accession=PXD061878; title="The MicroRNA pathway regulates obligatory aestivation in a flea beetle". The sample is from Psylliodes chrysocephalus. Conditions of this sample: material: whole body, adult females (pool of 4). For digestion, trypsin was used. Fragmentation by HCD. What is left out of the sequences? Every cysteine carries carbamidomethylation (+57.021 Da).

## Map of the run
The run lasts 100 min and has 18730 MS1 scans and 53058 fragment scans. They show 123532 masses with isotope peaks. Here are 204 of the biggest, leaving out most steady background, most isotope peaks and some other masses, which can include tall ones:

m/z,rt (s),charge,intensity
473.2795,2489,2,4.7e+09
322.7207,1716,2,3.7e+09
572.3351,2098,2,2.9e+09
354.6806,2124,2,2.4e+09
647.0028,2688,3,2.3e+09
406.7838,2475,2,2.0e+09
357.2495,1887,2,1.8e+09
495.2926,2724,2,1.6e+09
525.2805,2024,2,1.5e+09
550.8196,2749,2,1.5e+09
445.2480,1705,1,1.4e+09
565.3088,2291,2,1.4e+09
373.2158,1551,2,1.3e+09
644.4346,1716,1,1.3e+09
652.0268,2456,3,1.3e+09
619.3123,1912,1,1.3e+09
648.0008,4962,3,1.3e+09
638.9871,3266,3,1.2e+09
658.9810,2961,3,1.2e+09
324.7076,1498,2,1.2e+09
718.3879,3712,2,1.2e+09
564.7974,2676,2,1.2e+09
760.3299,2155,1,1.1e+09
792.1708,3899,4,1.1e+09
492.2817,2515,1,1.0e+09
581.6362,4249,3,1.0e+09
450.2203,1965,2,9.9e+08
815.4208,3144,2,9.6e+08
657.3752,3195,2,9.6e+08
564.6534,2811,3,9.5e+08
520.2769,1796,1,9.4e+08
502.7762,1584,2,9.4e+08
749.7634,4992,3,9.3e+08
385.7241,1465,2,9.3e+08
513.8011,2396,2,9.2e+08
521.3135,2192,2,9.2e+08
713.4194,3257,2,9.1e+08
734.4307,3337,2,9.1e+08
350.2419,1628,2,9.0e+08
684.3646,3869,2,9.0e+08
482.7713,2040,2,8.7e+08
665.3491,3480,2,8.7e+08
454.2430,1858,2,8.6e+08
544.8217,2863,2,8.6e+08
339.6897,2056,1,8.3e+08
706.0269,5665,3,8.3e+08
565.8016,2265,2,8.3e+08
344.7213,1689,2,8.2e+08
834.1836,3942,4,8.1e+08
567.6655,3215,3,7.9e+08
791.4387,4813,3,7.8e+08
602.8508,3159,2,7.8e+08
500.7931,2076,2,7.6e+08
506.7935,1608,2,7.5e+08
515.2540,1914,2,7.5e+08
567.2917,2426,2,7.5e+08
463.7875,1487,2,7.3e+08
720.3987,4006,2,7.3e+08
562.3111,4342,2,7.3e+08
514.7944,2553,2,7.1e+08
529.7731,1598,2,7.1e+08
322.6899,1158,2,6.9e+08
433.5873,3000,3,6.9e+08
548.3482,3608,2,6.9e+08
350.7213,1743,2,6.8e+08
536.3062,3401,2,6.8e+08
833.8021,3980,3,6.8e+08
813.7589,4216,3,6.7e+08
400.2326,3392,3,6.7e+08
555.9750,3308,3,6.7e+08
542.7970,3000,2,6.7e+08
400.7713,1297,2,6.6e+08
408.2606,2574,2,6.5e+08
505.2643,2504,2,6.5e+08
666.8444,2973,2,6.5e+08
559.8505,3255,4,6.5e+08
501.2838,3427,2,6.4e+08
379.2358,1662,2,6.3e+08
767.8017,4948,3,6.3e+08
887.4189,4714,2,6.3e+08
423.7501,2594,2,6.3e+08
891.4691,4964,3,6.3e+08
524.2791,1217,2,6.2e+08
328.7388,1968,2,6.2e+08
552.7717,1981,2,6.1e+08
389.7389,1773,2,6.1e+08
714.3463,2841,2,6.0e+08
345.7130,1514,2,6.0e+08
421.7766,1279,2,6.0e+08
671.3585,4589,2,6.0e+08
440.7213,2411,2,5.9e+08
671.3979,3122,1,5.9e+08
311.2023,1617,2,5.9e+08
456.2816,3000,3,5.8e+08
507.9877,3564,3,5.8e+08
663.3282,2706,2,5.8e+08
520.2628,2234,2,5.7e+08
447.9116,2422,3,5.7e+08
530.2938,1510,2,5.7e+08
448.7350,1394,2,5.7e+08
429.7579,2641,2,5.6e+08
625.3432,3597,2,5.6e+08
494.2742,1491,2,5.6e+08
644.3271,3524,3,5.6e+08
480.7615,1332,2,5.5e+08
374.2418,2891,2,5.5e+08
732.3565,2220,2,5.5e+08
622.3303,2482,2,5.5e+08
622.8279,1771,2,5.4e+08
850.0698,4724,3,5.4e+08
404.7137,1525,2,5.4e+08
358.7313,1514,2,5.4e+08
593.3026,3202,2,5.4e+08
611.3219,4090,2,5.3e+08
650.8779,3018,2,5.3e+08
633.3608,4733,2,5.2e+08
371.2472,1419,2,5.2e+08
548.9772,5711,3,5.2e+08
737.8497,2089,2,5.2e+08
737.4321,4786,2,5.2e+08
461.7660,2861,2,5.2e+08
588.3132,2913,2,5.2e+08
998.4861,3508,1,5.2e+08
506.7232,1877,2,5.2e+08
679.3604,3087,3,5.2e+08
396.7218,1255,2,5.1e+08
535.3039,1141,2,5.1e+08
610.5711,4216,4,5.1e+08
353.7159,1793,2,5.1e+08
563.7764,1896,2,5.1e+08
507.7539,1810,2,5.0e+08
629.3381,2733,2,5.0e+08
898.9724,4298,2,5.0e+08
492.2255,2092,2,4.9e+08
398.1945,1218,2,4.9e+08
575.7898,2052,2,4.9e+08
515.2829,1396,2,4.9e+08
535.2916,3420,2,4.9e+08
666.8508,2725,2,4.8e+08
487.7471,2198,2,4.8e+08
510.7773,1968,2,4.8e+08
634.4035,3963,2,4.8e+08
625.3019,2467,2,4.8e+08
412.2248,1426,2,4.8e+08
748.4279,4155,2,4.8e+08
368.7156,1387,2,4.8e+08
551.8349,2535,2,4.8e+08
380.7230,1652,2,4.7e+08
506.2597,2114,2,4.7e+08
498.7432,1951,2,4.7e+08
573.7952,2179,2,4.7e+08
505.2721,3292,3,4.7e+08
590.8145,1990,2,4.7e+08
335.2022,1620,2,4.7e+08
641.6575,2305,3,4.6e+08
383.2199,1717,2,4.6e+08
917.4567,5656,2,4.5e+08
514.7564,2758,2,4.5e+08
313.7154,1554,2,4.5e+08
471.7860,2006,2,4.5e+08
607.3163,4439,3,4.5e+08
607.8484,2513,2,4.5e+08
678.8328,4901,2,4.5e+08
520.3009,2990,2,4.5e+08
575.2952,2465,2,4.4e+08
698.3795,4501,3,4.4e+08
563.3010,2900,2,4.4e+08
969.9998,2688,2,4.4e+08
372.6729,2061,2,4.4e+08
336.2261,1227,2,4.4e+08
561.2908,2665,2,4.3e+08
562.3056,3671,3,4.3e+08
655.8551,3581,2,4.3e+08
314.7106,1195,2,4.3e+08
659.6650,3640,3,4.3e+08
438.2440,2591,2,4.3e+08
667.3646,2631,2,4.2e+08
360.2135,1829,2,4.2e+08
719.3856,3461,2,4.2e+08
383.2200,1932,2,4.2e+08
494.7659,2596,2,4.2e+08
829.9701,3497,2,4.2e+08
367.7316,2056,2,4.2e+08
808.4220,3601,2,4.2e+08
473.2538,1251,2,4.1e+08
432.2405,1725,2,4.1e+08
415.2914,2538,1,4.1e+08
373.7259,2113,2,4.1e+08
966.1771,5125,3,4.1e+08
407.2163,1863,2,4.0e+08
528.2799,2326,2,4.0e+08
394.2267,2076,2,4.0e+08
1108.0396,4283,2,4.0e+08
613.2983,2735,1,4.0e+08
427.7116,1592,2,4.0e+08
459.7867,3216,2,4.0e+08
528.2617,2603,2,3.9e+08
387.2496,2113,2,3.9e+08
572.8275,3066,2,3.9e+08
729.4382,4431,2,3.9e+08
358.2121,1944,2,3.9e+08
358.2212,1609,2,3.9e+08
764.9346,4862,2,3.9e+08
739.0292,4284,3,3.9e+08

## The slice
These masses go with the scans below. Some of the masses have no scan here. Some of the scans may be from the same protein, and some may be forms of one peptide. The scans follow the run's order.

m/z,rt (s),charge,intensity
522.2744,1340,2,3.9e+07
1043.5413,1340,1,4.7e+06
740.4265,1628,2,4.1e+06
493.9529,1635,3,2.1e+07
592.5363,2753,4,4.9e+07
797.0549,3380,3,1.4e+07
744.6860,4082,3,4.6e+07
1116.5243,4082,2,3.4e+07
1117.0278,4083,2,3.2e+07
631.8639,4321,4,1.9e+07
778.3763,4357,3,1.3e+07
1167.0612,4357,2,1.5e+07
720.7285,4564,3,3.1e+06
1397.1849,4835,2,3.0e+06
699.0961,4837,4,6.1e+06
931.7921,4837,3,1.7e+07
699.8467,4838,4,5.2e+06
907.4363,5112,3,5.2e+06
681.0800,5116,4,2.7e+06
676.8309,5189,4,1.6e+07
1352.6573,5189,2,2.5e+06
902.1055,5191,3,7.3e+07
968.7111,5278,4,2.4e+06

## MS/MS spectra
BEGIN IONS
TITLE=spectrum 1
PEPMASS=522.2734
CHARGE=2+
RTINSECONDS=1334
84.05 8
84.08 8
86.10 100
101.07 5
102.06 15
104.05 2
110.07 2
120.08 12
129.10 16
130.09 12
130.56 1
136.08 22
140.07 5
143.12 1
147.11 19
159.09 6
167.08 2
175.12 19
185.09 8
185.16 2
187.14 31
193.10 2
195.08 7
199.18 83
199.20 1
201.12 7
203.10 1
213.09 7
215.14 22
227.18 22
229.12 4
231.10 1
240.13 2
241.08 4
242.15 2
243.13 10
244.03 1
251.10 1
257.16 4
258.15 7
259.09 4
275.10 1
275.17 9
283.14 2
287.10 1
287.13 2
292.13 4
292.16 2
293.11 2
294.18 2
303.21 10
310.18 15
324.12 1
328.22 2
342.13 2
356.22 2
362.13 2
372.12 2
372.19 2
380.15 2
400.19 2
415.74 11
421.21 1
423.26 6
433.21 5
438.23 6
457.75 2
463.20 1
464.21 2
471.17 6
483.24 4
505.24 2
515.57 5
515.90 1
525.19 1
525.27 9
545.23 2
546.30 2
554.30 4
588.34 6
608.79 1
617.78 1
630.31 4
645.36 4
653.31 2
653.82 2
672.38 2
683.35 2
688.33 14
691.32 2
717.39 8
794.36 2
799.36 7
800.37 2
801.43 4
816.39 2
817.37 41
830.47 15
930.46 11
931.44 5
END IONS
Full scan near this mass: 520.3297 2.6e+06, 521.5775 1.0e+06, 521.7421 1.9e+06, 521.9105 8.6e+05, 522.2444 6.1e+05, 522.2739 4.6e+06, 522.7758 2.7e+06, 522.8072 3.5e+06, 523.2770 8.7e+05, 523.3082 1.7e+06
Best hit: IIEYSYQK 99%
Ions assigned: y1+ at 147.11, y2+ at 275.17, y3+ at 438.23, y4+ at 525.27, y5+ at 688.33, y6+ at 817.37, y7+ at 930.46, b2+ at 227.18, b3+ at 356.22, y1-H2O+ at 129.10, y1-NH3+ at 130.09, y2-H2O+ at 257.16, y2-NH3+ at 258.15, y3-NH3+ at 421.21, y6-H2O+ at 799.36, y6-H2O++ at 400.19, a2+ at 199.18, a3+ at 328.22, IE-CO internal at 215.14, IE internal at 243.13, YS internal at 251.10, EY-H2O internal at 275.10, YQ internal at 292.13, EY internal at 293.11, EYS-H2O internal at 362.13, EYS internal at 380.15, imm. E-H2O at 84.05, imm. K-NH3 at 84.08, imm. L/I at 86.10, imm. Q at 101.07, imm. E at 102.06, imm. Y at 136.08

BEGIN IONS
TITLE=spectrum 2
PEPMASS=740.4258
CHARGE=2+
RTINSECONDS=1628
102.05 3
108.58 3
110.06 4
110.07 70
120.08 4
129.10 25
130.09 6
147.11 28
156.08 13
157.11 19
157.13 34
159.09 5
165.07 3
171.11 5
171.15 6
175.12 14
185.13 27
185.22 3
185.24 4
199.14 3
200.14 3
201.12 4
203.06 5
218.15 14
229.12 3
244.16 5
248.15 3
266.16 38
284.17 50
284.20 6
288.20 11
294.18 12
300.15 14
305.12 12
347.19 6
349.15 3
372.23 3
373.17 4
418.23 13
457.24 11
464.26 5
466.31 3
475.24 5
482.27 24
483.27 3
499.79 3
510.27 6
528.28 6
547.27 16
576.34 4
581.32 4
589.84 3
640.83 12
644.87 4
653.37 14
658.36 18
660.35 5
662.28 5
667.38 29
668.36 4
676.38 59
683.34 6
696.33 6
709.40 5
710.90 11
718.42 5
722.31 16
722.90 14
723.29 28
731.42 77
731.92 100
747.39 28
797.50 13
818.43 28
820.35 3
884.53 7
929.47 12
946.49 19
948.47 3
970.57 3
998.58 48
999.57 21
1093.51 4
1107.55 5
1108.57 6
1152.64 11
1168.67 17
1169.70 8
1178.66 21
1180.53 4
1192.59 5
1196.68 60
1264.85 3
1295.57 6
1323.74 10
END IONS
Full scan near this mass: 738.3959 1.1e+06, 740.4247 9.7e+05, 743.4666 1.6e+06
Best hit: RPVIFALSNPTHK 99%
Ions assigned: y1+ at 147.11, y2+ at 284.17, y4+ at 482.27, y6+ at 683.34, y12+ at 1323.74, b4+ at 466.31, b7+ at 797.50, b8+ at 884.53, b9+ at 998.58, b9++ at 499.79, b11+ at 1196.68, b12++ at 667.38, y1-H2O+ at 129.10, y1-NH3+ at 130.09, y2-H2O+ at 266.16, y4-H2O+ at 464.26, y12-H2O++ at 653.37, b11-H2O+ at 1178.66, b11-H2O++ at 589.84, b12-H2O++ at 658.36, a9+ at 970.57, precursor-H2O++ at 731.42, precursor-NH3++ at 731.92, AL-CO internal at 157.13, AL internal at 185.13, LS internal at 201.12, imm. H at 110.07, imm. F at 120.08

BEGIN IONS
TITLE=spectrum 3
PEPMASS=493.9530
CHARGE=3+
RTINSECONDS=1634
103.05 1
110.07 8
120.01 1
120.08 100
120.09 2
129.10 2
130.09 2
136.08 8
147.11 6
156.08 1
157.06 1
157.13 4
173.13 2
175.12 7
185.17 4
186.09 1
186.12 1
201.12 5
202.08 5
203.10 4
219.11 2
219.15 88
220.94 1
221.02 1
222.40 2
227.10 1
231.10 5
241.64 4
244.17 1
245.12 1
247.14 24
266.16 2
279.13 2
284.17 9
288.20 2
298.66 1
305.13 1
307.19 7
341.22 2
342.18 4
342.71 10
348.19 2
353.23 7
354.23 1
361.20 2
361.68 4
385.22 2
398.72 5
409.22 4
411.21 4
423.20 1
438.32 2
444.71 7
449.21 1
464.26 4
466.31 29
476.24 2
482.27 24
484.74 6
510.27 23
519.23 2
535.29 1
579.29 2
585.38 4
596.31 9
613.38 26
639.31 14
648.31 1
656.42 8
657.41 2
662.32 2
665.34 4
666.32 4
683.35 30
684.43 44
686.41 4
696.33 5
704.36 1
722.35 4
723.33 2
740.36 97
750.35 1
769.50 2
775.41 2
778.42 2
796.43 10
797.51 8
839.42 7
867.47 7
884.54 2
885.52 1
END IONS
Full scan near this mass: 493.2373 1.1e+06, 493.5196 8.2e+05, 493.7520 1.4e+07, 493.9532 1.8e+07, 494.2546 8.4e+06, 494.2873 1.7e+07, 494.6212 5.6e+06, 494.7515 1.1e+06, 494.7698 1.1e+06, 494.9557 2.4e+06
Same neutral mass as scan 2, at another charge and at about the same time. Shared peaks include scan 2's b4+, b7+, b8+, y1+, y2+, y4+ and y6+.
Best hit: RPVIFALSNPTHK 99%
Ions assigned: y1+ at 147.11, y2+ at 284.17, y3+ at 385.22, y4+ at 482.27, y4++ at 241.64, y5+ at 596.31, y5++ at 298.66, y6+ at 683.35, y6++ at 342.18, y7+ at 796.43, y7++ at 398.72, y8+ at 867.47, b3+ at 353.23, b4+ at 466.31, b5+ at 613.38, b5++ at 307.19, b6+ at 684.43, b6++ at 342.71, b7+ at 797.51, b8+ at 884.54, y1-H2O+ at 129.10, y1-NH3+ at 130.09, y2-H2O+ at 266.16, y4-H2O+ at 464.26, y5-NH3+ at 579.29, y6-H2O+ at 665.34, y6-NH3+ at 666.32, y7-H2O+ at 778.42, a4+ at 438.32, a5+ at 585.38, a6+ at 656.42, a7+ at 769.50, LS-CO internal at 173.13, LS internal at 201.12, SN internal at 202.08, FA internal at 219.11, imm. H at 110.07, imm. F at 120.08

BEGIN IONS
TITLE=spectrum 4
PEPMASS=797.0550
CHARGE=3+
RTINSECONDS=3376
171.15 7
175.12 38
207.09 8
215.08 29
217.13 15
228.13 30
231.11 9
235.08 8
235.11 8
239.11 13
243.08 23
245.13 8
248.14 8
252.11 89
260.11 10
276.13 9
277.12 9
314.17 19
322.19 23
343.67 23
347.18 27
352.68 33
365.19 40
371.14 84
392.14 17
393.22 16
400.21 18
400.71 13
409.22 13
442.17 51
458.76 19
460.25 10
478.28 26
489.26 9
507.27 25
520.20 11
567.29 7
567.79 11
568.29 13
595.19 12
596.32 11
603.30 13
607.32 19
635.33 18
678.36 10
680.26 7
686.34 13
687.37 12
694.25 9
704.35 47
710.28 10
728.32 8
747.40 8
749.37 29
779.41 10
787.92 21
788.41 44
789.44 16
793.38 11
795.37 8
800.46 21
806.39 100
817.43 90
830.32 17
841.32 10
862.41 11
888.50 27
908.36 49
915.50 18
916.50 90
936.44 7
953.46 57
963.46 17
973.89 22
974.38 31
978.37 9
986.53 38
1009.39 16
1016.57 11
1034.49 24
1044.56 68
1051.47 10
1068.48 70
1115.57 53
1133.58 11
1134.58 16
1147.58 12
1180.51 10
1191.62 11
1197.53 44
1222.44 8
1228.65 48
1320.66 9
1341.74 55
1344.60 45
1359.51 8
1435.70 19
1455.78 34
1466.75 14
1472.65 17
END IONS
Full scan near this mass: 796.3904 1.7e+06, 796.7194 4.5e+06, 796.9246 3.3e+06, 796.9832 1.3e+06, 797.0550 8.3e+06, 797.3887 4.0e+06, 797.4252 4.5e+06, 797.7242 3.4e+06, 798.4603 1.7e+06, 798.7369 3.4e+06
Best hit: RFGQNTLVQFEDFGNQNAFR selected as M+1 99%
Ions assigned: y1+ at 175.12, y2+ at 322.19, y3+ at 393.22, y4+ at 507.27, y5+ at 635.33, y6+ at 749.37, y7+ at 806.39, y8+ at 953.46, y9+ at 1068.48, y10+ at 1197.53, y11+ at 1344.60, y12+ at 1472.65, b4+ at 489.26, b5+ at 603.30, b6+ at 704.35, b6++ at 352.68, b7+ at 817.43, b7++ at 409.22, b8+ at 916.50, b8++ at 458.76, b9+ at 1044.56, b10+ at 1191.62, b10++ at 596.32, b11+ at 1320.66, b12+ at 1435.70, y8-NH3+ at 936.44, y9-NH3+ at 1051.47, y10-NH3+ at 1180.51, y12-NH3++ at 728.32, b6-H2O+ at 686.34, b6-H2O++ at 343.67, b7-H2O++ at 400.21, a7+ at 789.44, a8+ at 888.50, a9+ at 1016.57, VQ internal at 228.13, QF-CO internal at 248.14, QF internal at 276.13, FE internal at 277.12, FED internal at 392.14, QFED internal at 520.20

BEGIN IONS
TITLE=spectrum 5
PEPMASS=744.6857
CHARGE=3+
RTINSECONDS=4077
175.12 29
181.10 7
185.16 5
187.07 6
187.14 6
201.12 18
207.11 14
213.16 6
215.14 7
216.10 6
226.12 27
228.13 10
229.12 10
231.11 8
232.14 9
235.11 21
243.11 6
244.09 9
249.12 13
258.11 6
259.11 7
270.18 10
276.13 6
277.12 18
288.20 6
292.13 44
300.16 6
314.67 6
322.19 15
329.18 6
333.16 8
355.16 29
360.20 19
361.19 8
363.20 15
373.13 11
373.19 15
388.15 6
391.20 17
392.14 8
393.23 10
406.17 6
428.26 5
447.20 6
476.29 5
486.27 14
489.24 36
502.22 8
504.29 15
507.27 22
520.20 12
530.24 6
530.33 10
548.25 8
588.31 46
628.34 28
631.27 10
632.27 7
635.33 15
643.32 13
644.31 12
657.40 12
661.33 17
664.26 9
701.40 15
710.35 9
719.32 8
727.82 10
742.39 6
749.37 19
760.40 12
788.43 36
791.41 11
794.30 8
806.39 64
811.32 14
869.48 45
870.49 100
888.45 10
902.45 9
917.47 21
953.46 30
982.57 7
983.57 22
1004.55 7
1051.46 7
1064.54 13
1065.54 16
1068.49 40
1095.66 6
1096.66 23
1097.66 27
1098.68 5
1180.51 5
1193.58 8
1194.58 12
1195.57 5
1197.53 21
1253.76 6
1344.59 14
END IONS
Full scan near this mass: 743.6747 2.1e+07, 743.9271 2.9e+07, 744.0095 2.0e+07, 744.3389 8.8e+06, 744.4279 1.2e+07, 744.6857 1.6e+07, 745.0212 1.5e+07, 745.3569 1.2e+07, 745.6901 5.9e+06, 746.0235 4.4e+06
Best hit: FGQNTLVQFEDFGNQNAFR 99%
Ions assigned: y1+ at 175.12, y2+ at 322.19, y3+ at 393.23, y4+ at 507.27, y5+ at 635.33, y6+ at 749.37, y7+ at 806.39, y8+ at 953.46, y9+ at 1068.49, y10+ at 1197.53, y11+ at 1344.59, b3+ at 333.16, b4+ at 447.20, b5+ at 548.25, b6+ at 661.33, b7+ at 760.40, b8+ at 888.45, y9-NH3+ at 1051.46, y10-NH3+ at 1180.51, y12-H2O++ at 727.82, b5-H2O+ at 530.24, b6-H2O+ at 643.32, b6-NH3+ at 644.31, b7-H2O+ at 742.39, NTL internal at 329.18, FED internal at 392.14

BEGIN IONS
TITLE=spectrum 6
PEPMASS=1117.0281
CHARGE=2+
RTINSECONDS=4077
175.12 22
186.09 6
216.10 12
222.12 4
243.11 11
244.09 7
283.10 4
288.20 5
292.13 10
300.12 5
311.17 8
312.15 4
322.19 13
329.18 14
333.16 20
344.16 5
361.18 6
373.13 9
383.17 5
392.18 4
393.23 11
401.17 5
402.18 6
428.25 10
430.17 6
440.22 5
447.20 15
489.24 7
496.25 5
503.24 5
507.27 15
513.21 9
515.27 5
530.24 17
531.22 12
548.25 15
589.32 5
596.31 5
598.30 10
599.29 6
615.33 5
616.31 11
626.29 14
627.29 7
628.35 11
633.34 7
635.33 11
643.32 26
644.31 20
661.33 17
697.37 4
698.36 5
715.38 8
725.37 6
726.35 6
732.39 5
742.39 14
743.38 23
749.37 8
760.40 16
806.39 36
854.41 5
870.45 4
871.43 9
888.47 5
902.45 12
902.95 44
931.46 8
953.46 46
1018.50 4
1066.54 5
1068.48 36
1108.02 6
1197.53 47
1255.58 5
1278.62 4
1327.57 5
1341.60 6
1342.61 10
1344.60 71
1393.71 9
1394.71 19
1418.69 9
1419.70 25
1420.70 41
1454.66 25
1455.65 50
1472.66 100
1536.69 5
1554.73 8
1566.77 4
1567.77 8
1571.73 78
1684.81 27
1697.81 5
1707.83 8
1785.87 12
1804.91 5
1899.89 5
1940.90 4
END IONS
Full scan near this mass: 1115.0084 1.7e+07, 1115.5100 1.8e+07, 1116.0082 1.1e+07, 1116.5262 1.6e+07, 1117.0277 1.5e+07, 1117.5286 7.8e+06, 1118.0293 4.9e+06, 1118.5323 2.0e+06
Best hit: FGQNTLVQFEDFGNQNAFR selected as M+1 99%
Ions assigned: y1+ at 175.12, y2+ at 322.19, y3+ at 393.23, y4+ at 507.27, y5+ at 635.33, y6+ at 749.37, y7+ at 806.39, y8+ at 953.46, y9+ at 1068.48, y10+ at 1197.53, y11+ at 1344.60, y12+ at 1472.66, y13+ at 1571.73, y14+ at 1684.81, y15+ at 1785.87, y16+ at 1899.89, b3+ at 333.16, b4+ at 447.20, b5+ at 548.25, b6+ at 661.33, b7+ at 760.40, b8+ at 888.47, y11-NH3+ at 1327.57, y12-H2O+ at 1454.66, b4-NH3+ at 430.17, b5-H2O+ at 530.24, b5-NH3+ at 531.22, b6-H2O+ at 643.32, b6-NH3+ at 644.31, b7-H2O+ at 742.39, b7-NH3+ at 743.38, b8-H2O+ at 870.45, b8-NH3+ at 871.43, b9-NH3+ at 1018.50, precursor-NH3++ at 1108.02, GQ internal at 186.09, NT internal at 216.10, QN internal at 243.11, NTL-H2O internal at 311.17, NTL internal at 329.18, QNT internal at 344.16, NTLV internal at 428.25

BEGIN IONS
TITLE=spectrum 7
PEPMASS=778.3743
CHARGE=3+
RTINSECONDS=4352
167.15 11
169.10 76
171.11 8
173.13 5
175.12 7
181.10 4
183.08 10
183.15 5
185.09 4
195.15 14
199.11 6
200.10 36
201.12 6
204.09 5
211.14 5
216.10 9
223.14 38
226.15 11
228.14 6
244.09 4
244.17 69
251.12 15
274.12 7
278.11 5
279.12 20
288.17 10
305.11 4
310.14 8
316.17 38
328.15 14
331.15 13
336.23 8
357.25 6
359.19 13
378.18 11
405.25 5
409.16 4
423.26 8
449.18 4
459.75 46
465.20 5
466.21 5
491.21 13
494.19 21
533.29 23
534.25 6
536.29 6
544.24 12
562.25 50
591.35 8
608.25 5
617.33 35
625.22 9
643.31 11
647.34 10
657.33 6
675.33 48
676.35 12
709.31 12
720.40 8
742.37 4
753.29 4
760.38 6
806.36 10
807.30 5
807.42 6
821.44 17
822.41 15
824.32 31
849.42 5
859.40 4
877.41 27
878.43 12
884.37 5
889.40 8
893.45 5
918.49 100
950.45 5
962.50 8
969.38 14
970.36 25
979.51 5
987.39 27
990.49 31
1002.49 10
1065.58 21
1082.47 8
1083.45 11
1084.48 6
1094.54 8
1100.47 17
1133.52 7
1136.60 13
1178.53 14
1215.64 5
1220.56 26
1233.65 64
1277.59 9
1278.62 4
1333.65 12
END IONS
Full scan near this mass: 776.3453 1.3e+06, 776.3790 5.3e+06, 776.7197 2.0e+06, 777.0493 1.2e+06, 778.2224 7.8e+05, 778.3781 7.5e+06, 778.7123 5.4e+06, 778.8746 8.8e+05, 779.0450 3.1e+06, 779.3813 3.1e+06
Best hit: AQMYNTDYIPAFPTEYAIPK 99%
Ions assigned: y2+ at 244.17, y3+ at 357.25, y5+ at 591.35, y7+ at 821.44, y8+ at 918.49, y8++ at 459.75, y9++ at 533.29, y10+ at 1136.60, y11+ at 1233.65, y11++ at 617.33, b2+ at 200.10, b3+ at 331.15, b5+ at 608.25, b7+ at 824.32, b8+ at 987.39, b9+ at 1100.47, y2-H2O+ at 226.15, y11-H2O+ at 1215.64, b2-NH3+ at 183.08, b7-NH3+ at 807.30, b8-H2O+ at 969.38, b8-NH3+ at 970.36, b9-H2O+ at 1082.47, b9-NH3+ at 1083.45, PA internal at 169.10, PT-CO internal at 171.11, PT-H2O internal at 181.10, IP-CO internal at 183.15, PT internal at 199.11, IP internal at 211.14, NT internal at 216.10, YN internal at 278.11, PTE-H2O internal at 310.14, PAF internal at 316.17, PTE internal at 328.15, MYN internal at 409.16, TEYA internal at 465.20, PTEY internal at 491.21, PTEYA internal at 562.25, PAFPTE internal at 643.31, PTEYAI internal at 675.33

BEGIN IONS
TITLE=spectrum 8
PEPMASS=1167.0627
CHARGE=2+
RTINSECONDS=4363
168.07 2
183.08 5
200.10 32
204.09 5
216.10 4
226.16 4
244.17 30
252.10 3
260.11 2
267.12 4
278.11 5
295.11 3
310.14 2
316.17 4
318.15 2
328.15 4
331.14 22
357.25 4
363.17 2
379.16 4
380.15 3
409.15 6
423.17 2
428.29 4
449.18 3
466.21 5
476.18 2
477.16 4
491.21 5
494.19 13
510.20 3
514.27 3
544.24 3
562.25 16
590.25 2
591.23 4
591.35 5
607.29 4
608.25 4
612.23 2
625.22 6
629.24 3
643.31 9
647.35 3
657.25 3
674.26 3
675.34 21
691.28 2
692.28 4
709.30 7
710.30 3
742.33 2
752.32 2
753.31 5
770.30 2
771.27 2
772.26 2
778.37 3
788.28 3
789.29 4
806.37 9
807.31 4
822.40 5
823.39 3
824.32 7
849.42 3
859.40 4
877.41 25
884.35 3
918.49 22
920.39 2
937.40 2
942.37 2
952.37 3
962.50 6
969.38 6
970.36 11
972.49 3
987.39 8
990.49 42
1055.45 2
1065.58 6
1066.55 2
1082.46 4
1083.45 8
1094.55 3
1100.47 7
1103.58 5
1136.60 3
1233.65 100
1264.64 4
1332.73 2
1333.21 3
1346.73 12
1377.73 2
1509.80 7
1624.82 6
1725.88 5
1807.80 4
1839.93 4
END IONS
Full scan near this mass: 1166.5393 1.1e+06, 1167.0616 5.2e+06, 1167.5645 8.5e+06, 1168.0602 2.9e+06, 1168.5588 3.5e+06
Same neutral mass as scan 7, at another charge and at about the same time. Recurring here: scan 7's b8+, b9+, y2+, y3+, y5+, y8+, y10+ and y11+.
Best hit: AQMYNTDYIPAFPTEYAIPK 99%
Ions assigned: y2+ at 244.17, y3+ at 357.25, y4+ at 428.29, y5+ at 591.35, y8+ at 918.49, y10+ at 1136.60, y11+ at 1233.65, y12+ at 1346.73, y13+ at 1509.80, y14+ at 1624.82, y15+ at 1725.88, y16+ at 1839.93, b2+ at 200.10, b3+ at 331.14, b5+ at 608.25, b6+ at 709.30, b7+ at 824.32, b8+ at 987.39, b9+ at 1100.47, y2-H2O+ at 226.16, b2-NH3+ at 183.08, b5-NH3+ at 591.23, b6-H2O+ at 691.28, b6-NH3+ at 692.28, b8-H2O+ at 969.38, b8-NH3+ at 970.36, b9-H2O+ at 1082.46, b9-NH3+ at 1083.45, NT internal at 216.10, QM internal at 260.11, MY-CO internal at 267.12, YN internal at 278.11, MY internal at 295.11, PTE-H2O internal at 310.14, PAF internal at 316.17, PTE internal at 328.15, YNT internal at 379.16, TDY internal at 380.15, MYN internal at 409.15, QMY internal at 423.17, PTEY internal at 491.21, MYNT internal at 510.20, PTEYA internal at 562.25, PAFPTE internal at 643.31, PTEYAI internal at 675.34

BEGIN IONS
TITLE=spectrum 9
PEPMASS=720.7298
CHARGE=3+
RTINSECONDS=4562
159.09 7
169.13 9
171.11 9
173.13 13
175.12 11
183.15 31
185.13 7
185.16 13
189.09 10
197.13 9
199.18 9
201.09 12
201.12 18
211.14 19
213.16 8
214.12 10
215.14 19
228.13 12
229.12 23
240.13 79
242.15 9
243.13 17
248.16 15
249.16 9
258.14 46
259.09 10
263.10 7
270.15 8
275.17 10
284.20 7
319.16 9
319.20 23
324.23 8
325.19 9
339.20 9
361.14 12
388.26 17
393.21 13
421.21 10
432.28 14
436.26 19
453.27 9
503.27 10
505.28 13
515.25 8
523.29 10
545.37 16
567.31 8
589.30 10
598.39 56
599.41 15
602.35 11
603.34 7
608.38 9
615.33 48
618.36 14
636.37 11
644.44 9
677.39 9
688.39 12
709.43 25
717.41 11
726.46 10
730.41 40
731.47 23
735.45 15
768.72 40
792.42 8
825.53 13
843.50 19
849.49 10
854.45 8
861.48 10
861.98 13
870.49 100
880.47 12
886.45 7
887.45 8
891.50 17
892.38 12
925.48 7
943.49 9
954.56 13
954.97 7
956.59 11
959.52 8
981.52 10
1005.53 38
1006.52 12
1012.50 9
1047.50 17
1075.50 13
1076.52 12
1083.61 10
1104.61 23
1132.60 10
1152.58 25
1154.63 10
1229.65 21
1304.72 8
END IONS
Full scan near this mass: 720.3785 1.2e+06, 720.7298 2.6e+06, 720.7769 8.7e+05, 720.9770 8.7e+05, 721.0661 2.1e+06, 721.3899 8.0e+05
Best hit: GSIYPPLQSIVNCSVIIATK 99%
Ions assigned: y2+ at 248.16, y3+ at 319.20, y4+ at 432.28, y5+ at 545.37, y6+ at 644.44, y7+ at 731.47, y8+ at 891.50, y9+ at 1005.53, y9++ at 503.27, y10+ at 1104.61, y12+ at 1304.72, y16++ at 870.49, b3+ at 258.14, b4+ at 421.21, b9+ at 943.49, y16-H2O++ at 861.48, y16-NH3++ at 861.98, b3-H2O+ at 240.13, b9-H2O+ at 925.48, a4+ at 393.21, PLQ internal at 339.20, PPLQ internal at 436.26, PPLQS internal at 523.29, PPLQSI internal at 636.37

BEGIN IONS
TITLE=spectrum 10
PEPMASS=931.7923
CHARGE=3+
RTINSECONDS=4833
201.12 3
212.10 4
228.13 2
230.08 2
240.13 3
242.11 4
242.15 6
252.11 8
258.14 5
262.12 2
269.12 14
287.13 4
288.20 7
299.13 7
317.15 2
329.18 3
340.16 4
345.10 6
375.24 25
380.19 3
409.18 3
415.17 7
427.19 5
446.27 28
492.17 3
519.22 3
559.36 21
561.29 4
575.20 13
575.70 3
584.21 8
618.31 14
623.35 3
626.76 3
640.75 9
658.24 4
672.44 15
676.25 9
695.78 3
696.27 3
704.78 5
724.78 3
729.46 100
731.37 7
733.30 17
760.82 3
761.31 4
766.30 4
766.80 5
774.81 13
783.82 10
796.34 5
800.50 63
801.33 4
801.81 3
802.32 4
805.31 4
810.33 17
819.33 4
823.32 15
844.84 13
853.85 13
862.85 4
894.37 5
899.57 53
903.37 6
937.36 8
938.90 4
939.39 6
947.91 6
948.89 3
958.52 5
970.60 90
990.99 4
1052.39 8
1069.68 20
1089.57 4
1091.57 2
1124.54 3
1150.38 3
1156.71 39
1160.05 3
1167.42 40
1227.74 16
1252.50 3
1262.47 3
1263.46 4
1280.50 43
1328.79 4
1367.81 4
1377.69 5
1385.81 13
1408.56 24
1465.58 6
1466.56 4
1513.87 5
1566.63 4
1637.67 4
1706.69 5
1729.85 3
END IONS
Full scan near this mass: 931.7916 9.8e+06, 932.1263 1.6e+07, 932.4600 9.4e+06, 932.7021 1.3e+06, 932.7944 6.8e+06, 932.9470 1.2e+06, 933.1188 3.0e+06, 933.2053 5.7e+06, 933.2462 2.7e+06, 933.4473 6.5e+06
Best hit: HNYCTFNDDIQGTASVAVAGLLASLR 99%
Ions assigned: y2+ at 288.20, y3+ at 375.24, y4+ at 446.27, y5+ at 559.36, y6+ at 672.44, y7+ at 729.46, y8+ at 800.50, y9+ at 899.57, y10+ at 970.60, y11+ at 1069.68, y12+ at 1156.71, y13+ at 1227.74, y14+ at 1328.79, y15+ at 1385.81, y16+ at 1513.87, b2+ at 252.11, b3+ at 415.17, b4+ at 575.20, b5+ at 676.25, b6+ at 823.32, b7+ at 937.36, b8+ at 1052.39, b9+ at 1167.42, b9++ at 584.21, b10+ at 1280.50, b10++ at 640.75, b11+ at 1408.56, b11++ at 704.78, b12+ at 1465.58, b12++ at 733.30, b13+ at 1566.63, b13++ at 783.82, b14+ at 1637.67, b14++ at 819.33, b15++ at 862.85, b17++ at 947.91, y15-H2O+ at 1367.81, b5-H2O+ at 658.24, b6-H2O+ at 805.31, b9-NH3+ at 1150.38, b9-NH3++ at 575.70, b11-H2O++ at 695.78, b11-NH3++ at 696.27, b12-NH3++ at 724.78, b13-H2O++ at 774.81, b14-H2O++ at 810.33, b15-H2O+ at 1706.69, b15-H2O++ at 853.85, b17-H2O++ at 938.90, b17-NH3++ at 939.39, a10+ at 1252.50, SL internal at 201.12, VAG internal at 228.13, ND internal at 230.08, ASV-H2O internal at 240.13, IQ internal at 242.15, ASV internal at 258.14, FN internal at 262.12, QGT-H2O internal at 269.12, QGT internal at 287.13, GTAS internal at 317.15, ASVA internal at 329.18, NDD internal at 345.10, FNDD internal at 492.17

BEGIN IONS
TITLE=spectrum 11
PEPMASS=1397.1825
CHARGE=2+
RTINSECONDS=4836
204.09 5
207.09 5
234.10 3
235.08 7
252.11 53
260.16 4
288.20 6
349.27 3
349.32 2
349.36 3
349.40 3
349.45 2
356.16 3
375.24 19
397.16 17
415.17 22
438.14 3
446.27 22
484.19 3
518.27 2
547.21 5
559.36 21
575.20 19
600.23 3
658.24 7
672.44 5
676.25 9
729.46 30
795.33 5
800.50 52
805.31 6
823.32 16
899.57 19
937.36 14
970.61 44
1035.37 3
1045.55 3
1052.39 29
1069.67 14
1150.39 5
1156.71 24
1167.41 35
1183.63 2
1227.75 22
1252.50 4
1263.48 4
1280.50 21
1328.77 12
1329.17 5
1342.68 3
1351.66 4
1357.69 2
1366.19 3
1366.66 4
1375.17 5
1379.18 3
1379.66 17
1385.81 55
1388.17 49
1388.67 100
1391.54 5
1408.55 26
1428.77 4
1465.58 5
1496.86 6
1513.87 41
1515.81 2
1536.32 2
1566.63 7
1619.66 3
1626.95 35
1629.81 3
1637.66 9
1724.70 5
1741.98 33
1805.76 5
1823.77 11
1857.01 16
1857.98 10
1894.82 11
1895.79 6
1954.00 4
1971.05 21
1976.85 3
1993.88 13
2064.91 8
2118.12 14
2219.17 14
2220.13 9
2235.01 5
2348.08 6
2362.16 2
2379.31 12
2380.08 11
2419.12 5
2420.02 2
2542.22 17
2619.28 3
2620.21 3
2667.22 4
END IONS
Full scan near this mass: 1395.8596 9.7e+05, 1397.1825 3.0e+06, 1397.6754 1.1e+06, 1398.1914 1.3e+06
The same neutral mass as scan 10, in a different charge state and at about the same time. Recurring here: that scan's y8+, y9+, y10+, y11+, y12+, y13+, y15+ and y16+.
Best hit: HNYCTFNDDIQGTASVAVAGLLASLR 99%
Ions assigned: y2+ at 288.20, y3+ at 375.24, y4+ at 446.27, y5+ at 559.36, y6+ at 672.44, y7+ at 729.46, y8+ at 800.50, y9+ at 899.57, y10+ at 970.61, y11+ at 1069.67, y12+ at 1156.71, y13+ at 1227.75, y15+ at 1385.81, y16+ at 1513.87, y17+ at 1626.95, y18+ at 1741.98, y19+ at 1857.01, y20+ at 1971.05, y21+ at 2118.12, y22+ at 2219.17, b2+ at 252.11, b3+ at 415.17, b4+ at 575.20, b5+ at 676.25, b6+ at 823.32, b7+ at 937.36, b8+ at 1052.39, b9+ at 1167.41, b10+ at 1280.50, b11+ at 1408.55, b12+ at 1465.58, b13+ at 1566.63, b14+ at 1637.66, b15+ at 1724.70, b16+ at 1823.77, b17+ at 1894.82, b18+ at 1993.88, b19+ at 2064.91, b21+ at 2235.01, b22+ at 2348.08, b23+ at 2419.12, y16-NH3+ at 1496.86, y20-NH3+ at 1954.00, y23-NH3+ at 2362.16, b2-H2O+ at 234.10, b2-NH3+ at 235.08, b3-H2O+ at 397.16, b5-H2O+ at 658.24, b6-H2O+ at 805.31, b8-NH3+ at 1035.37, b9-NH3+ at 1150.39, b10-NH3+ at 1263.48, b11-NH3+ at 1391.54, b14-H2O+ at 1619.66, b16-H2O+ at 1805.76, b18-NH3+ at 1976.85, a4+ at 547.21, a6+ at 795.33, a10+ at 1252.50, precursor-H2O++ at 1388.17, precursor-NH3++ at 1388.67, NYC internal at 438.14

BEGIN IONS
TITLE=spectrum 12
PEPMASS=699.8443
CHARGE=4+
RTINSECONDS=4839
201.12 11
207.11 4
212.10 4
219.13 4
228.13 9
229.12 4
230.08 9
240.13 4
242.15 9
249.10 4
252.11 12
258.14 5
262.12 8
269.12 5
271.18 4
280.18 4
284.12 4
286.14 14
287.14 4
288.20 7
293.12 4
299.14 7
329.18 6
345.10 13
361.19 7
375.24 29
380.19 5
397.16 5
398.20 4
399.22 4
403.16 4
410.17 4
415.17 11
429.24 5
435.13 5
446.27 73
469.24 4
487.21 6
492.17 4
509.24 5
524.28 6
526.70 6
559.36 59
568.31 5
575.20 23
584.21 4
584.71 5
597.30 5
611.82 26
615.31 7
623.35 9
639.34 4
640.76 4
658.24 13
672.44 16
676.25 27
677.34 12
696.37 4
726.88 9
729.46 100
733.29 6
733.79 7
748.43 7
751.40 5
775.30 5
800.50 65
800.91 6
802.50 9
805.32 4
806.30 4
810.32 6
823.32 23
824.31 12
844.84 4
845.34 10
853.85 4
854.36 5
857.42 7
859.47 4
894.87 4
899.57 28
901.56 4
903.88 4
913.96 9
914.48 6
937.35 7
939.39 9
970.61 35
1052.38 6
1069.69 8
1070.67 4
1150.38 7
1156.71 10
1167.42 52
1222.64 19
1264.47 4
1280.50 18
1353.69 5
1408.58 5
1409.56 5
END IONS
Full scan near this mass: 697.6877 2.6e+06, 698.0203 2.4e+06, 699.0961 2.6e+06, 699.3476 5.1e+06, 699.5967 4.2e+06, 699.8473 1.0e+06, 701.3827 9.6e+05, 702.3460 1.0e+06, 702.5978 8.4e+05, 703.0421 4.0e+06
Best hit: HNYCTFNDDIQ(+0.98)GTASVAVAGLLASLR selected as M+2 45% / HNYCTFNDDIQGTASVAVAGLLASLR selected as M+3 45%
A deamidated peptide is hard to tell from a heavier isotope of the unmodified one.
Ions assigned for the first candidate: y2+ at 288.20, y3+ at 375.24, y4+ at 446.27, y5+ at 559.36, y5++ at 280.18, y6+ at 672.44, y7+ at 729.46, y8+ at 800.50, y9+ at 899.57, y10+ at 970.61, y12+ at 1156.71, b2+ at 252.11, b3+ at 415.17, b4+ at 575.20, b5+ at 676.25, b6+ at 823.32, b7+ at 937.35, b8+ at 1052.38, b8++ at 526.70, b9+ at 1167.42, b9++ at 584.21, b10+ at 1280.50, b10++ at 640.76, y2-NH3+ at 271.18, y4-NH3+ at 429.24, b3-H2O+ at 397.16, b5-H2O+ at 658.24, b6-H2O+ at 805.32, b6-H2O++ at 403.16, b9-NH3+ at 1150.38, b13-H2O++ at 775.30, b16-H2O++ at 903.88, b17-H2O++ at 939.39, SL internal at 201.12, VAG internal at 228.13, DI internal at 229.12, ND internal at 230.08, ASV-H2O internal at 240.13, AVA internal at 242.15, ASV internal at 258.14, FN internal at 262.12, ASVA internal at 329.18, NDD internal at 345.10, FNDD internal at 492.17, b9++ iso1 at 584.71

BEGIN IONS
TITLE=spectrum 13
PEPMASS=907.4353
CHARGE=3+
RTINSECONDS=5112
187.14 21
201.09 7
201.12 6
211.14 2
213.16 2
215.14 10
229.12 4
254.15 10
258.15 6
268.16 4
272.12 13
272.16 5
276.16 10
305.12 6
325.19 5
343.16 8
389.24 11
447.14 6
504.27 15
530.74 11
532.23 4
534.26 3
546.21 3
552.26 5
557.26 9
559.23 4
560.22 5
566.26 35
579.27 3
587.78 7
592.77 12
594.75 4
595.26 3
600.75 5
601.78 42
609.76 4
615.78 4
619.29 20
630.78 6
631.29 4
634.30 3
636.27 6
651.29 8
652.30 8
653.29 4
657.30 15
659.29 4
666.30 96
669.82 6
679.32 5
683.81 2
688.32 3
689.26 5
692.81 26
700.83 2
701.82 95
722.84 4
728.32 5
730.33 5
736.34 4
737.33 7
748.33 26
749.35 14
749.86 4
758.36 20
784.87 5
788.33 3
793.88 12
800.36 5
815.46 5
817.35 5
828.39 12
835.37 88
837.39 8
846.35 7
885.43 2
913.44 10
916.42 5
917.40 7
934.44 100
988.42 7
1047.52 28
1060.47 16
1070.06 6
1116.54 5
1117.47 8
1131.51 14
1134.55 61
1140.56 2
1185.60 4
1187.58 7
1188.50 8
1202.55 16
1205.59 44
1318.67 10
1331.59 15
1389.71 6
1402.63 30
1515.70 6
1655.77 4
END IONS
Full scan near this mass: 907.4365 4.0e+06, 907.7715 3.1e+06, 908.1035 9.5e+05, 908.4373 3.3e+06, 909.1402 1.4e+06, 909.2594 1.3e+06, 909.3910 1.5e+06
Best hit: TIGEDHFLM(+15.99)AAEALASLVSEDDLEK 99%
Ions assigned: y2+ at 276.16, y3+ at 389.24, y4+ at 504.27, y5+ at 619.29, y6+ at 748.33, y7+ at 835.37, y8+ at 934.44, y9+ at 1047.52, y10+ at 1134.55, y11+ at 1205.59, y12+ at 1318.67, y13+ at 1389.71, b2+ at 215.14, b3+ at 272.16, b6+ at 653.29, b7+ at 800.36, b8+ at 913.44, b9+ at 1060.47, b9++ at 530.74, b10+ at 1131.51, b10++ at 566.26, b11+ at 1202.55, b11++ at 601.78, b12+ at 1331.59, b12++ at 666.30, b13+ at 1402.63, b13++ at 701.82, b14++ at 758.36, b15++ at 793.88, y2-H2O+ at 258.15, y6-H2O+ at 730.33, y7-H2O+ at 817.35, y8-H2O+ at 916.42, y8-NH3+ at 917.40, y10-H2O+ at 1116.54, y11-H2O+ at 1187.58, b3-H2O+ at 254.15, b10-H2O++ at 557.26, b11-H2O++ at 592.77, b12-H2O++ at 657.30, b13-H2O++ at 692.81, b16-H2O+ at 1655.77, b16-H2O++ at 828.39, a2+ at 187.14, AE internal at 201.09, SL internal at 201.12, LV internal at 213.16, DL internal at 229.12, AAE internal at 272.12, AAEA internal at 343.16, SEDD internal at 447.14

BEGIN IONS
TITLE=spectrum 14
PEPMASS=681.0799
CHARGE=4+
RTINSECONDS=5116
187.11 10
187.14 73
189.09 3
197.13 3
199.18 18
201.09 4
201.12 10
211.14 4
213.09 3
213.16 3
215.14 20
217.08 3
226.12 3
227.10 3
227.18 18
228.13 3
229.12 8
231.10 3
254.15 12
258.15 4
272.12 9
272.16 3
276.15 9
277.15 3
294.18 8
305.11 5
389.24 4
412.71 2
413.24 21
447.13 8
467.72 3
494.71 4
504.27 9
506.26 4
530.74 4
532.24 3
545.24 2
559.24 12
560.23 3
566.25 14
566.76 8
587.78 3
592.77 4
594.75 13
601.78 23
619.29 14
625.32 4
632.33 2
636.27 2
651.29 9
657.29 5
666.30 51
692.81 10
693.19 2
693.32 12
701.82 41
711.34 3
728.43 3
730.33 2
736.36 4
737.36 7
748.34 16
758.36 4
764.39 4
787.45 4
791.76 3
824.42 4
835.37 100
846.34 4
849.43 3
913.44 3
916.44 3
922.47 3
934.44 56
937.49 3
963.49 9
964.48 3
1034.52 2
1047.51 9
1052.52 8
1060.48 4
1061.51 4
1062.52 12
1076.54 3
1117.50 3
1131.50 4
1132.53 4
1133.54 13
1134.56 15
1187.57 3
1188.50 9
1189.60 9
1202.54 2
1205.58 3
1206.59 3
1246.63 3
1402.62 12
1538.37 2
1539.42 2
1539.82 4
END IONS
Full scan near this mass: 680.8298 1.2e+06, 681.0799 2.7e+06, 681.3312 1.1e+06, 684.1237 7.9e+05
Best hit: TIGEDHFLM(+15.99)AAEALASLVSEDDLEK selected as M+1 99%
Ions assigned: y2+ at 276.15, y3+ at 389.24, y4+ at 504.27, y5+ at 619.29, y6+ at 748.34, y7+ at 835.37, y8+ at 934.44, y8++ at 467.72, y9+ at 1047.51, y10+ at 1134.56, y11+ at 1205.58, y19++ at 1034.52, b2+ at 215.14, b3+ at 272.16, b8+ at 913.44, b9+ at 1060.48, b9++ at 530.74, b10+ at 1131.50, b10++ at 566.25, b11+ at 1202.54, b11++ at 601.78, b12++ at 666.30, b13+ at 1402.62, b13++ at 701.82, b14++ at 758.36, y2-H2O+ at 258.15, y6-H2O+ at 730.33, y8-H2O+ at 916.44, y11-H2O+ at 1187.57, b2-H2O+ at 197.13, b3-H2O+ at 254.15, b11-H2O++ at 592.77, b12-H2O++ at 657.29, b13-H2O++ at 692.81, a2+ at 187.14, VS internal at 187.11, SE-CO internal at 189.09, AE internal at 201.09, SL internal at 201.12, LV internal at 213.16, SE internal at 217.08, DL internal at 229.12, AAE internal at 272.12, SEDD internal at 447.13, b13-H2O++ iso1 at 693.32

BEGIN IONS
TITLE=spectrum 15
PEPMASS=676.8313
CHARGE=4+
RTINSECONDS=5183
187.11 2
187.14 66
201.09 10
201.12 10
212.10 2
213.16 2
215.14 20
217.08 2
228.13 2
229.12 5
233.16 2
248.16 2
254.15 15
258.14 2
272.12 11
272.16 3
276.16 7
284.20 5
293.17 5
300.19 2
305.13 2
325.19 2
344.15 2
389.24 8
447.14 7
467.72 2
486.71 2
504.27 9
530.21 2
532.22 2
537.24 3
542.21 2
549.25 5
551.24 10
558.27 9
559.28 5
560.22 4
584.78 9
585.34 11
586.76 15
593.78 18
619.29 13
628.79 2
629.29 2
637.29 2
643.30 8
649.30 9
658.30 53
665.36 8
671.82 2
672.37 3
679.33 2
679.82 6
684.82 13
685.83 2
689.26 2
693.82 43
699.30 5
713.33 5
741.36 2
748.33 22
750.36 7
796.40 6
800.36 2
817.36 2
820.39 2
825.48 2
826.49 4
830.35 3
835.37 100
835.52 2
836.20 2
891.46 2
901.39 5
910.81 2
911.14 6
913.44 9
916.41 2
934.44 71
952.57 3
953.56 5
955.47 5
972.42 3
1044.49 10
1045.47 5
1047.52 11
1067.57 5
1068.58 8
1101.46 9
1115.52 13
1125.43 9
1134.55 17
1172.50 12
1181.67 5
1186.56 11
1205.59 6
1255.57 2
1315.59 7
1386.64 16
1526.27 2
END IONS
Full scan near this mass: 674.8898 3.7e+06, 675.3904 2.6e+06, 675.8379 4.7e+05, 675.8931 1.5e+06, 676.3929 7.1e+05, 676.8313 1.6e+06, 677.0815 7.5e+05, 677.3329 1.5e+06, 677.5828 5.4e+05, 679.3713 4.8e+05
Relative to scan 13, this peptide measures about 15.99 Da lighter. The peaks in common include scan 13's y4+, y5+, y6+, y7+, y8+, y9+, y10+ and y11+. Moved by the same mass, divided by the ion's charge: scan 13's b9+ to 1044.49, b10+ to 1115.52, b10++ to 558.27, b11+ to 1186.56, b11++ to 593.78.
Best hit: TIGEDHFLMAAEALASLVSEDDLEK 99%
Ions assigned: y2+ at 276.16, y3+ at 389.24, y4+ at 504.27, y5+ at 619.29, y6+ at 748.33, y7+ at 835.37, y8+ at 934.44, y8++ at 467.72, y9+ at 1047.52, y10+ at 1134.55, y11+ at 1205.59, b2+ at 215.14, b3+ at 272.16, b7+ at 800.36, b8+ at 913.44, b9+ at 1044.49, b10+ at 1115.52, b10++ at 558.27, b11+ at 1186.56, b11++ at 593.78, b12+ at 1315.59, b12++ at 658.30, b13+ at 1386.64, b13++ at 693.82, b14++ at 750.36, y2-H2O+ at 258.14, y7-H2O+ at 817.36, b3-H2O+ at 254.15, b10-H2O++ at 549.25, b11-H2O++ at 584.78, b12-H2O++ at 649.30, b13-H2O++ at 684.82, b14-H2O++ at 741.36, b16-H2O++ at 820.39, a2+ at 187.14, VS internal at 187.11, AE internal at 201.09, SL internal at 201.12, LV internal at 213.16, SE internal at 217.08, DL internal at 229.12, AAE internal at 272.12, SLV internal at 300.19, DDL internal at 344.15, SEDD internal at 447.14

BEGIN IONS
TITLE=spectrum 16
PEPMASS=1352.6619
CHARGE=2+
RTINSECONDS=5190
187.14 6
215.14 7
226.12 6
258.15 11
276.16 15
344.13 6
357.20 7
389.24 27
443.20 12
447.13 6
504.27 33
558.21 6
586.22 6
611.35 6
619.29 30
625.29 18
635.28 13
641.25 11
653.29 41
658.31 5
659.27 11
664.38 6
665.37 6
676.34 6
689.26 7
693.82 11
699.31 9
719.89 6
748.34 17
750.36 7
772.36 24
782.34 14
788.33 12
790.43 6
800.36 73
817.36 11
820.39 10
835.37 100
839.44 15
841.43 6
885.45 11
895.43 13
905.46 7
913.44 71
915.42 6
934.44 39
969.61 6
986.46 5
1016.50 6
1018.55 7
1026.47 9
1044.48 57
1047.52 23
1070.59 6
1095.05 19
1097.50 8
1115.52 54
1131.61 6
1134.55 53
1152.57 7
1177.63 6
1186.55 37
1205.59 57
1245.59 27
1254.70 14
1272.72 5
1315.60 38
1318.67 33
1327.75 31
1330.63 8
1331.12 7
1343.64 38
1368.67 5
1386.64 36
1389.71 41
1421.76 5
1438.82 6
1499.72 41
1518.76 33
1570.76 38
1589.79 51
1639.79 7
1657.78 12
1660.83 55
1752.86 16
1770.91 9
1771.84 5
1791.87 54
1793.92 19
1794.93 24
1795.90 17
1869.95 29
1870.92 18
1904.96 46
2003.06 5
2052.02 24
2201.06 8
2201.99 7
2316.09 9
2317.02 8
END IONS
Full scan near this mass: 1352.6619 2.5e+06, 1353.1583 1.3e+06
Same neutral mass as scan 15, in a different charge state and at about the same time. Recurring here: that scan's y4+, y5+, y6+, y7+, y8+, y9+, y10+ and y11+.
Best hit: TIGEDHFLMAAEALASLVSEDDLEK 99%
Ions assigned: y2+ at 276.16, y3+ at 389.24, y4+ at 504.27, y5+ at 619.29, y6+ at 748.34, y7+ at 835.37, y8+ at 934.44, y9+ at 1047.52, y10+ at 1134.55, y11+ at 1205.59, y12+ at 1318.67, y13+ at 1389.71, y14+ at 1518.76, y15+ at 1589.79, y16+ at 1660.83, y17+ at 1791.87, y18+ at 1904.96, y19+ at 2052.02, y20++ at 1095.05, y23++ at 1245.59, b2+ at 215.14, b6+ at 653.29, b7+ at 800.36, b8+ at 913.44, b9+ at 1044.48, b10+ at 1115.52, b11+ at 1186.55, b12+ at 1315.60, b12++ at 658.31, b13+ at 1386.64, b13++ at 693.82, b14+ at 1499.72, b14++ at 750.36, b15+ at 1570.76, b16+ at 1657.78, b18+ at 1869.95, b21+ at 2201.06, b22+ at 2316.09, y2-H2O+ at 258.15, y7-H2O+ at 817.36, b6-H2O+ at 635.28, b7-H2O+ at 782.34, b8-H2O+ at 895.43, b9-H2O+ at 1026.47, b10-H2O+ at 1097.50, b16-H2O+ at 1639.79, b16-H2O++ at 820.39, b17-H2O+ at 1752.86, a2+ at 187.14, a6+ at 625.29, a7+ at 772.36, a8+ at 885.45, precursor-H2O++ at 1343.64, SEDD internal at 447.13

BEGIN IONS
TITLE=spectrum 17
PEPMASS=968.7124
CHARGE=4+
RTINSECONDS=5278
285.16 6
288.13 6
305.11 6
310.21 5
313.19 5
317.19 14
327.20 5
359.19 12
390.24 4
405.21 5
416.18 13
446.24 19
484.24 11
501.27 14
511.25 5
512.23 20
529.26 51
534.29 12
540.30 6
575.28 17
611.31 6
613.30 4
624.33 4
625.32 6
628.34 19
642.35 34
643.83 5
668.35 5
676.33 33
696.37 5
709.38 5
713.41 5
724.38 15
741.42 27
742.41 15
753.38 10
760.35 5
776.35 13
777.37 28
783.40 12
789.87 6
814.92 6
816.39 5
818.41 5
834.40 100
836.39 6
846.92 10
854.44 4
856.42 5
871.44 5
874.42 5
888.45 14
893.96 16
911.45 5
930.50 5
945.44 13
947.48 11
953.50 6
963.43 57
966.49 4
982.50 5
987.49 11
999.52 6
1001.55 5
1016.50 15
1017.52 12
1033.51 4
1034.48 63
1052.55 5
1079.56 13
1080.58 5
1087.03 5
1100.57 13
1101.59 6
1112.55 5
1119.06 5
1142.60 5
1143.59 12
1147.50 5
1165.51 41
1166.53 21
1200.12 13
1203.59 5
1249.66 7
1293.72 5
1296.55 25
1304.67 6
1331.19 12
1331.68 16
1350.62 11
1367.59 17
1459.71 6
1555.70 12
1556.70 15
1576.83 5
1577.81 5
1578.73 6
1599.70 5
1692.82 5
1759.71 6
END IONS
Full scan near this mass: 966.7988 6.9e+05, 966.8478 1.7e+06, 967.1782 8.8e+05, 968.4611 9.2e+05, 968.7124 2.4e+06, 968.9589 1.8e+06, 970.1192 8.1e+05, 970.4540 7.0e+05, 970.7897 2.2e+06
Best hit: LSDNVIVFQGAGEANLGIAQLCTMAMMAEGTTEEAAR selected as M+2 90%
Ions assigned: y3+ at 317.19, y4+ at 446.24, y5+ at 575.28, y6+ at 676.33, y7+ at 777.37, y8+ at 834.40, y9+ at 963.43, y10+ at 1034.48, y11+ at 1165.51, y12+ at 1296.55, y13+ at 1367.59, y15+ at 1599.70, y16+ at 1759.71, b5+ at 529.26, b6+ at 642.35, b7+ at 741.42, y7-NH3+ at 760.35, y8-H2O+ at 816.39, y9-H2O+ at 945.44, y11-H2O+ at 1147.50, y30-NH3++ at 1556.70, b5-H2O+ at 511.25, b5-NH3+ at 512.23, b6-H2O+ at 624.33, b6-NH3+ at 625.32, b7-NH3+ at 724.38, b9-NH3+ at 999.52, a5+ at 501.27, NLG internal at 285.16, IAQ internal at 313.19, NVI internal at 327.20, SDNV internal at 416.18

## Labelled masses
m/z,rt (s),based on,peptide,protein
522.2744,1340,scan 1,IIEYSYQK,Malic enzyme (A0A9P0CJJ4)
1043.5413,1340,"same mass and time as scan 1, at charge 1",IIEYSYQK,Malic enzyme (A0A9P0CJJ4)
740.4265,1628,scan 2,RPVIFALSNPTHK,Malic enzyme (A0A9P0CJJ4)
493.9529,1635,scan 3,RPVIFALSNPTHK,Malic enzyme (A0A9P0CJJ4)
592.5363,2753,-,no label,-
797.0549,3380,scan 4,RFGQNTLVQFEDFGNQNAFR selected as M+1,Malic enzyme (A0A9P0CJJ4)
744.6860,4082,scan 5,FGQNTLVQFEDFGNQNAFR,Malic enzyme (A0A9P0CJJ4)
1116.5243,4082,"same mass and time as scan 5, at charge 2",FGQNTLVQFEDFGNQNAFR,Malic enzyme (A0A9P0CJJ4)
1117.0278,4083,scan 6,FGQNTLVQFEDFGNQNAFR selected as M+1,Malic enzyme (A0A9P0CJJ4)
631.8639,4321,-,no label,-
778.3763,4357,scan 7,AQMYNTDYIPAFPTEYAIPK,Malic enzyme (A0A9P0CJJ4)
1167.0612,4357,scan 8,AQMYNTDYIPAFPTEYAIPK,Malic enzyme (A0A9P0CJJ4)
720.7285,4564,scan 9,GSIYPPLQSIVNCSVIIATK,Malic enzyme (A0A9P0CJJ4)
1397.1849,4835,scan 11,HNYCTFNDDIQGTASVAVAGLLASLR,Malic enzyme (A0A9P0CJJ4)
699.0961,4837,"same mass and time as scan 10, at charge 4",HNYCTFNDDIQGTASVAVAGLLASLR,Malic enzyme (A0A9P0CJJ4)
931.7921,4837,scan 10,HNYCTFNDDIQGTASVAVAGLLASLR,Malic enzyme (A0A9P0CJJ4)
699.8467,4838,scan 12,HNYCTFNDDIQ(+0.98)GTASVAVAGLLASLR selected as M+2 (uncertain),Malic enzyme (A0A9P0CJJ4)
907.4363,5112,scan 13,TIGEDHFLM(+15.99)AAEALASLVSEDDLEK,Malic enzyme (A0A9P0CJJ4)
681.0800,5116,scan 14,TIGEDHFLM(+15.99)AAEALASLVSEDDLEK selected as M+1,Malic enzyme (A0A9P0CJJ4)
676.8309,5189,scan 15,TIGEDHFLMAAEALASLVSEDDLEK,Malic enzyme (A0A9P0CJJ4)
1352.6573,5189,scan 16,TIGEDHFLMAAEALASLVSEDDLEK,Malic enzyme (A0A9P0CJJ4)
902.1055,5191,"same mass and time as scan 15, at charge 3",TIGEDHFLMAAEALASLVSEDDLEK,Malic enzyme (A0A9P0CJJ4)
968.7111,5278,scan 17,LSDNVIVFQGAGEANLGIAQLCTMAMMAEGTTEEAAR selected as M+2,Malic enzyme (A0A9P0CJJ4)

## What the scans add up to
- Scans 1, 2, 3, 4, 5, 6, 7, 8, 9, 10, 11, 12, 13, 14, 15, 16 and 17: 9 peptides of Malic enzyme (PSYICH_LOCUS2304, A0A9P0CJJ4). These scans cover residues 305-324, 331-356, 362-398, 472-484, 543-595 and 613-632 of its 633 residues.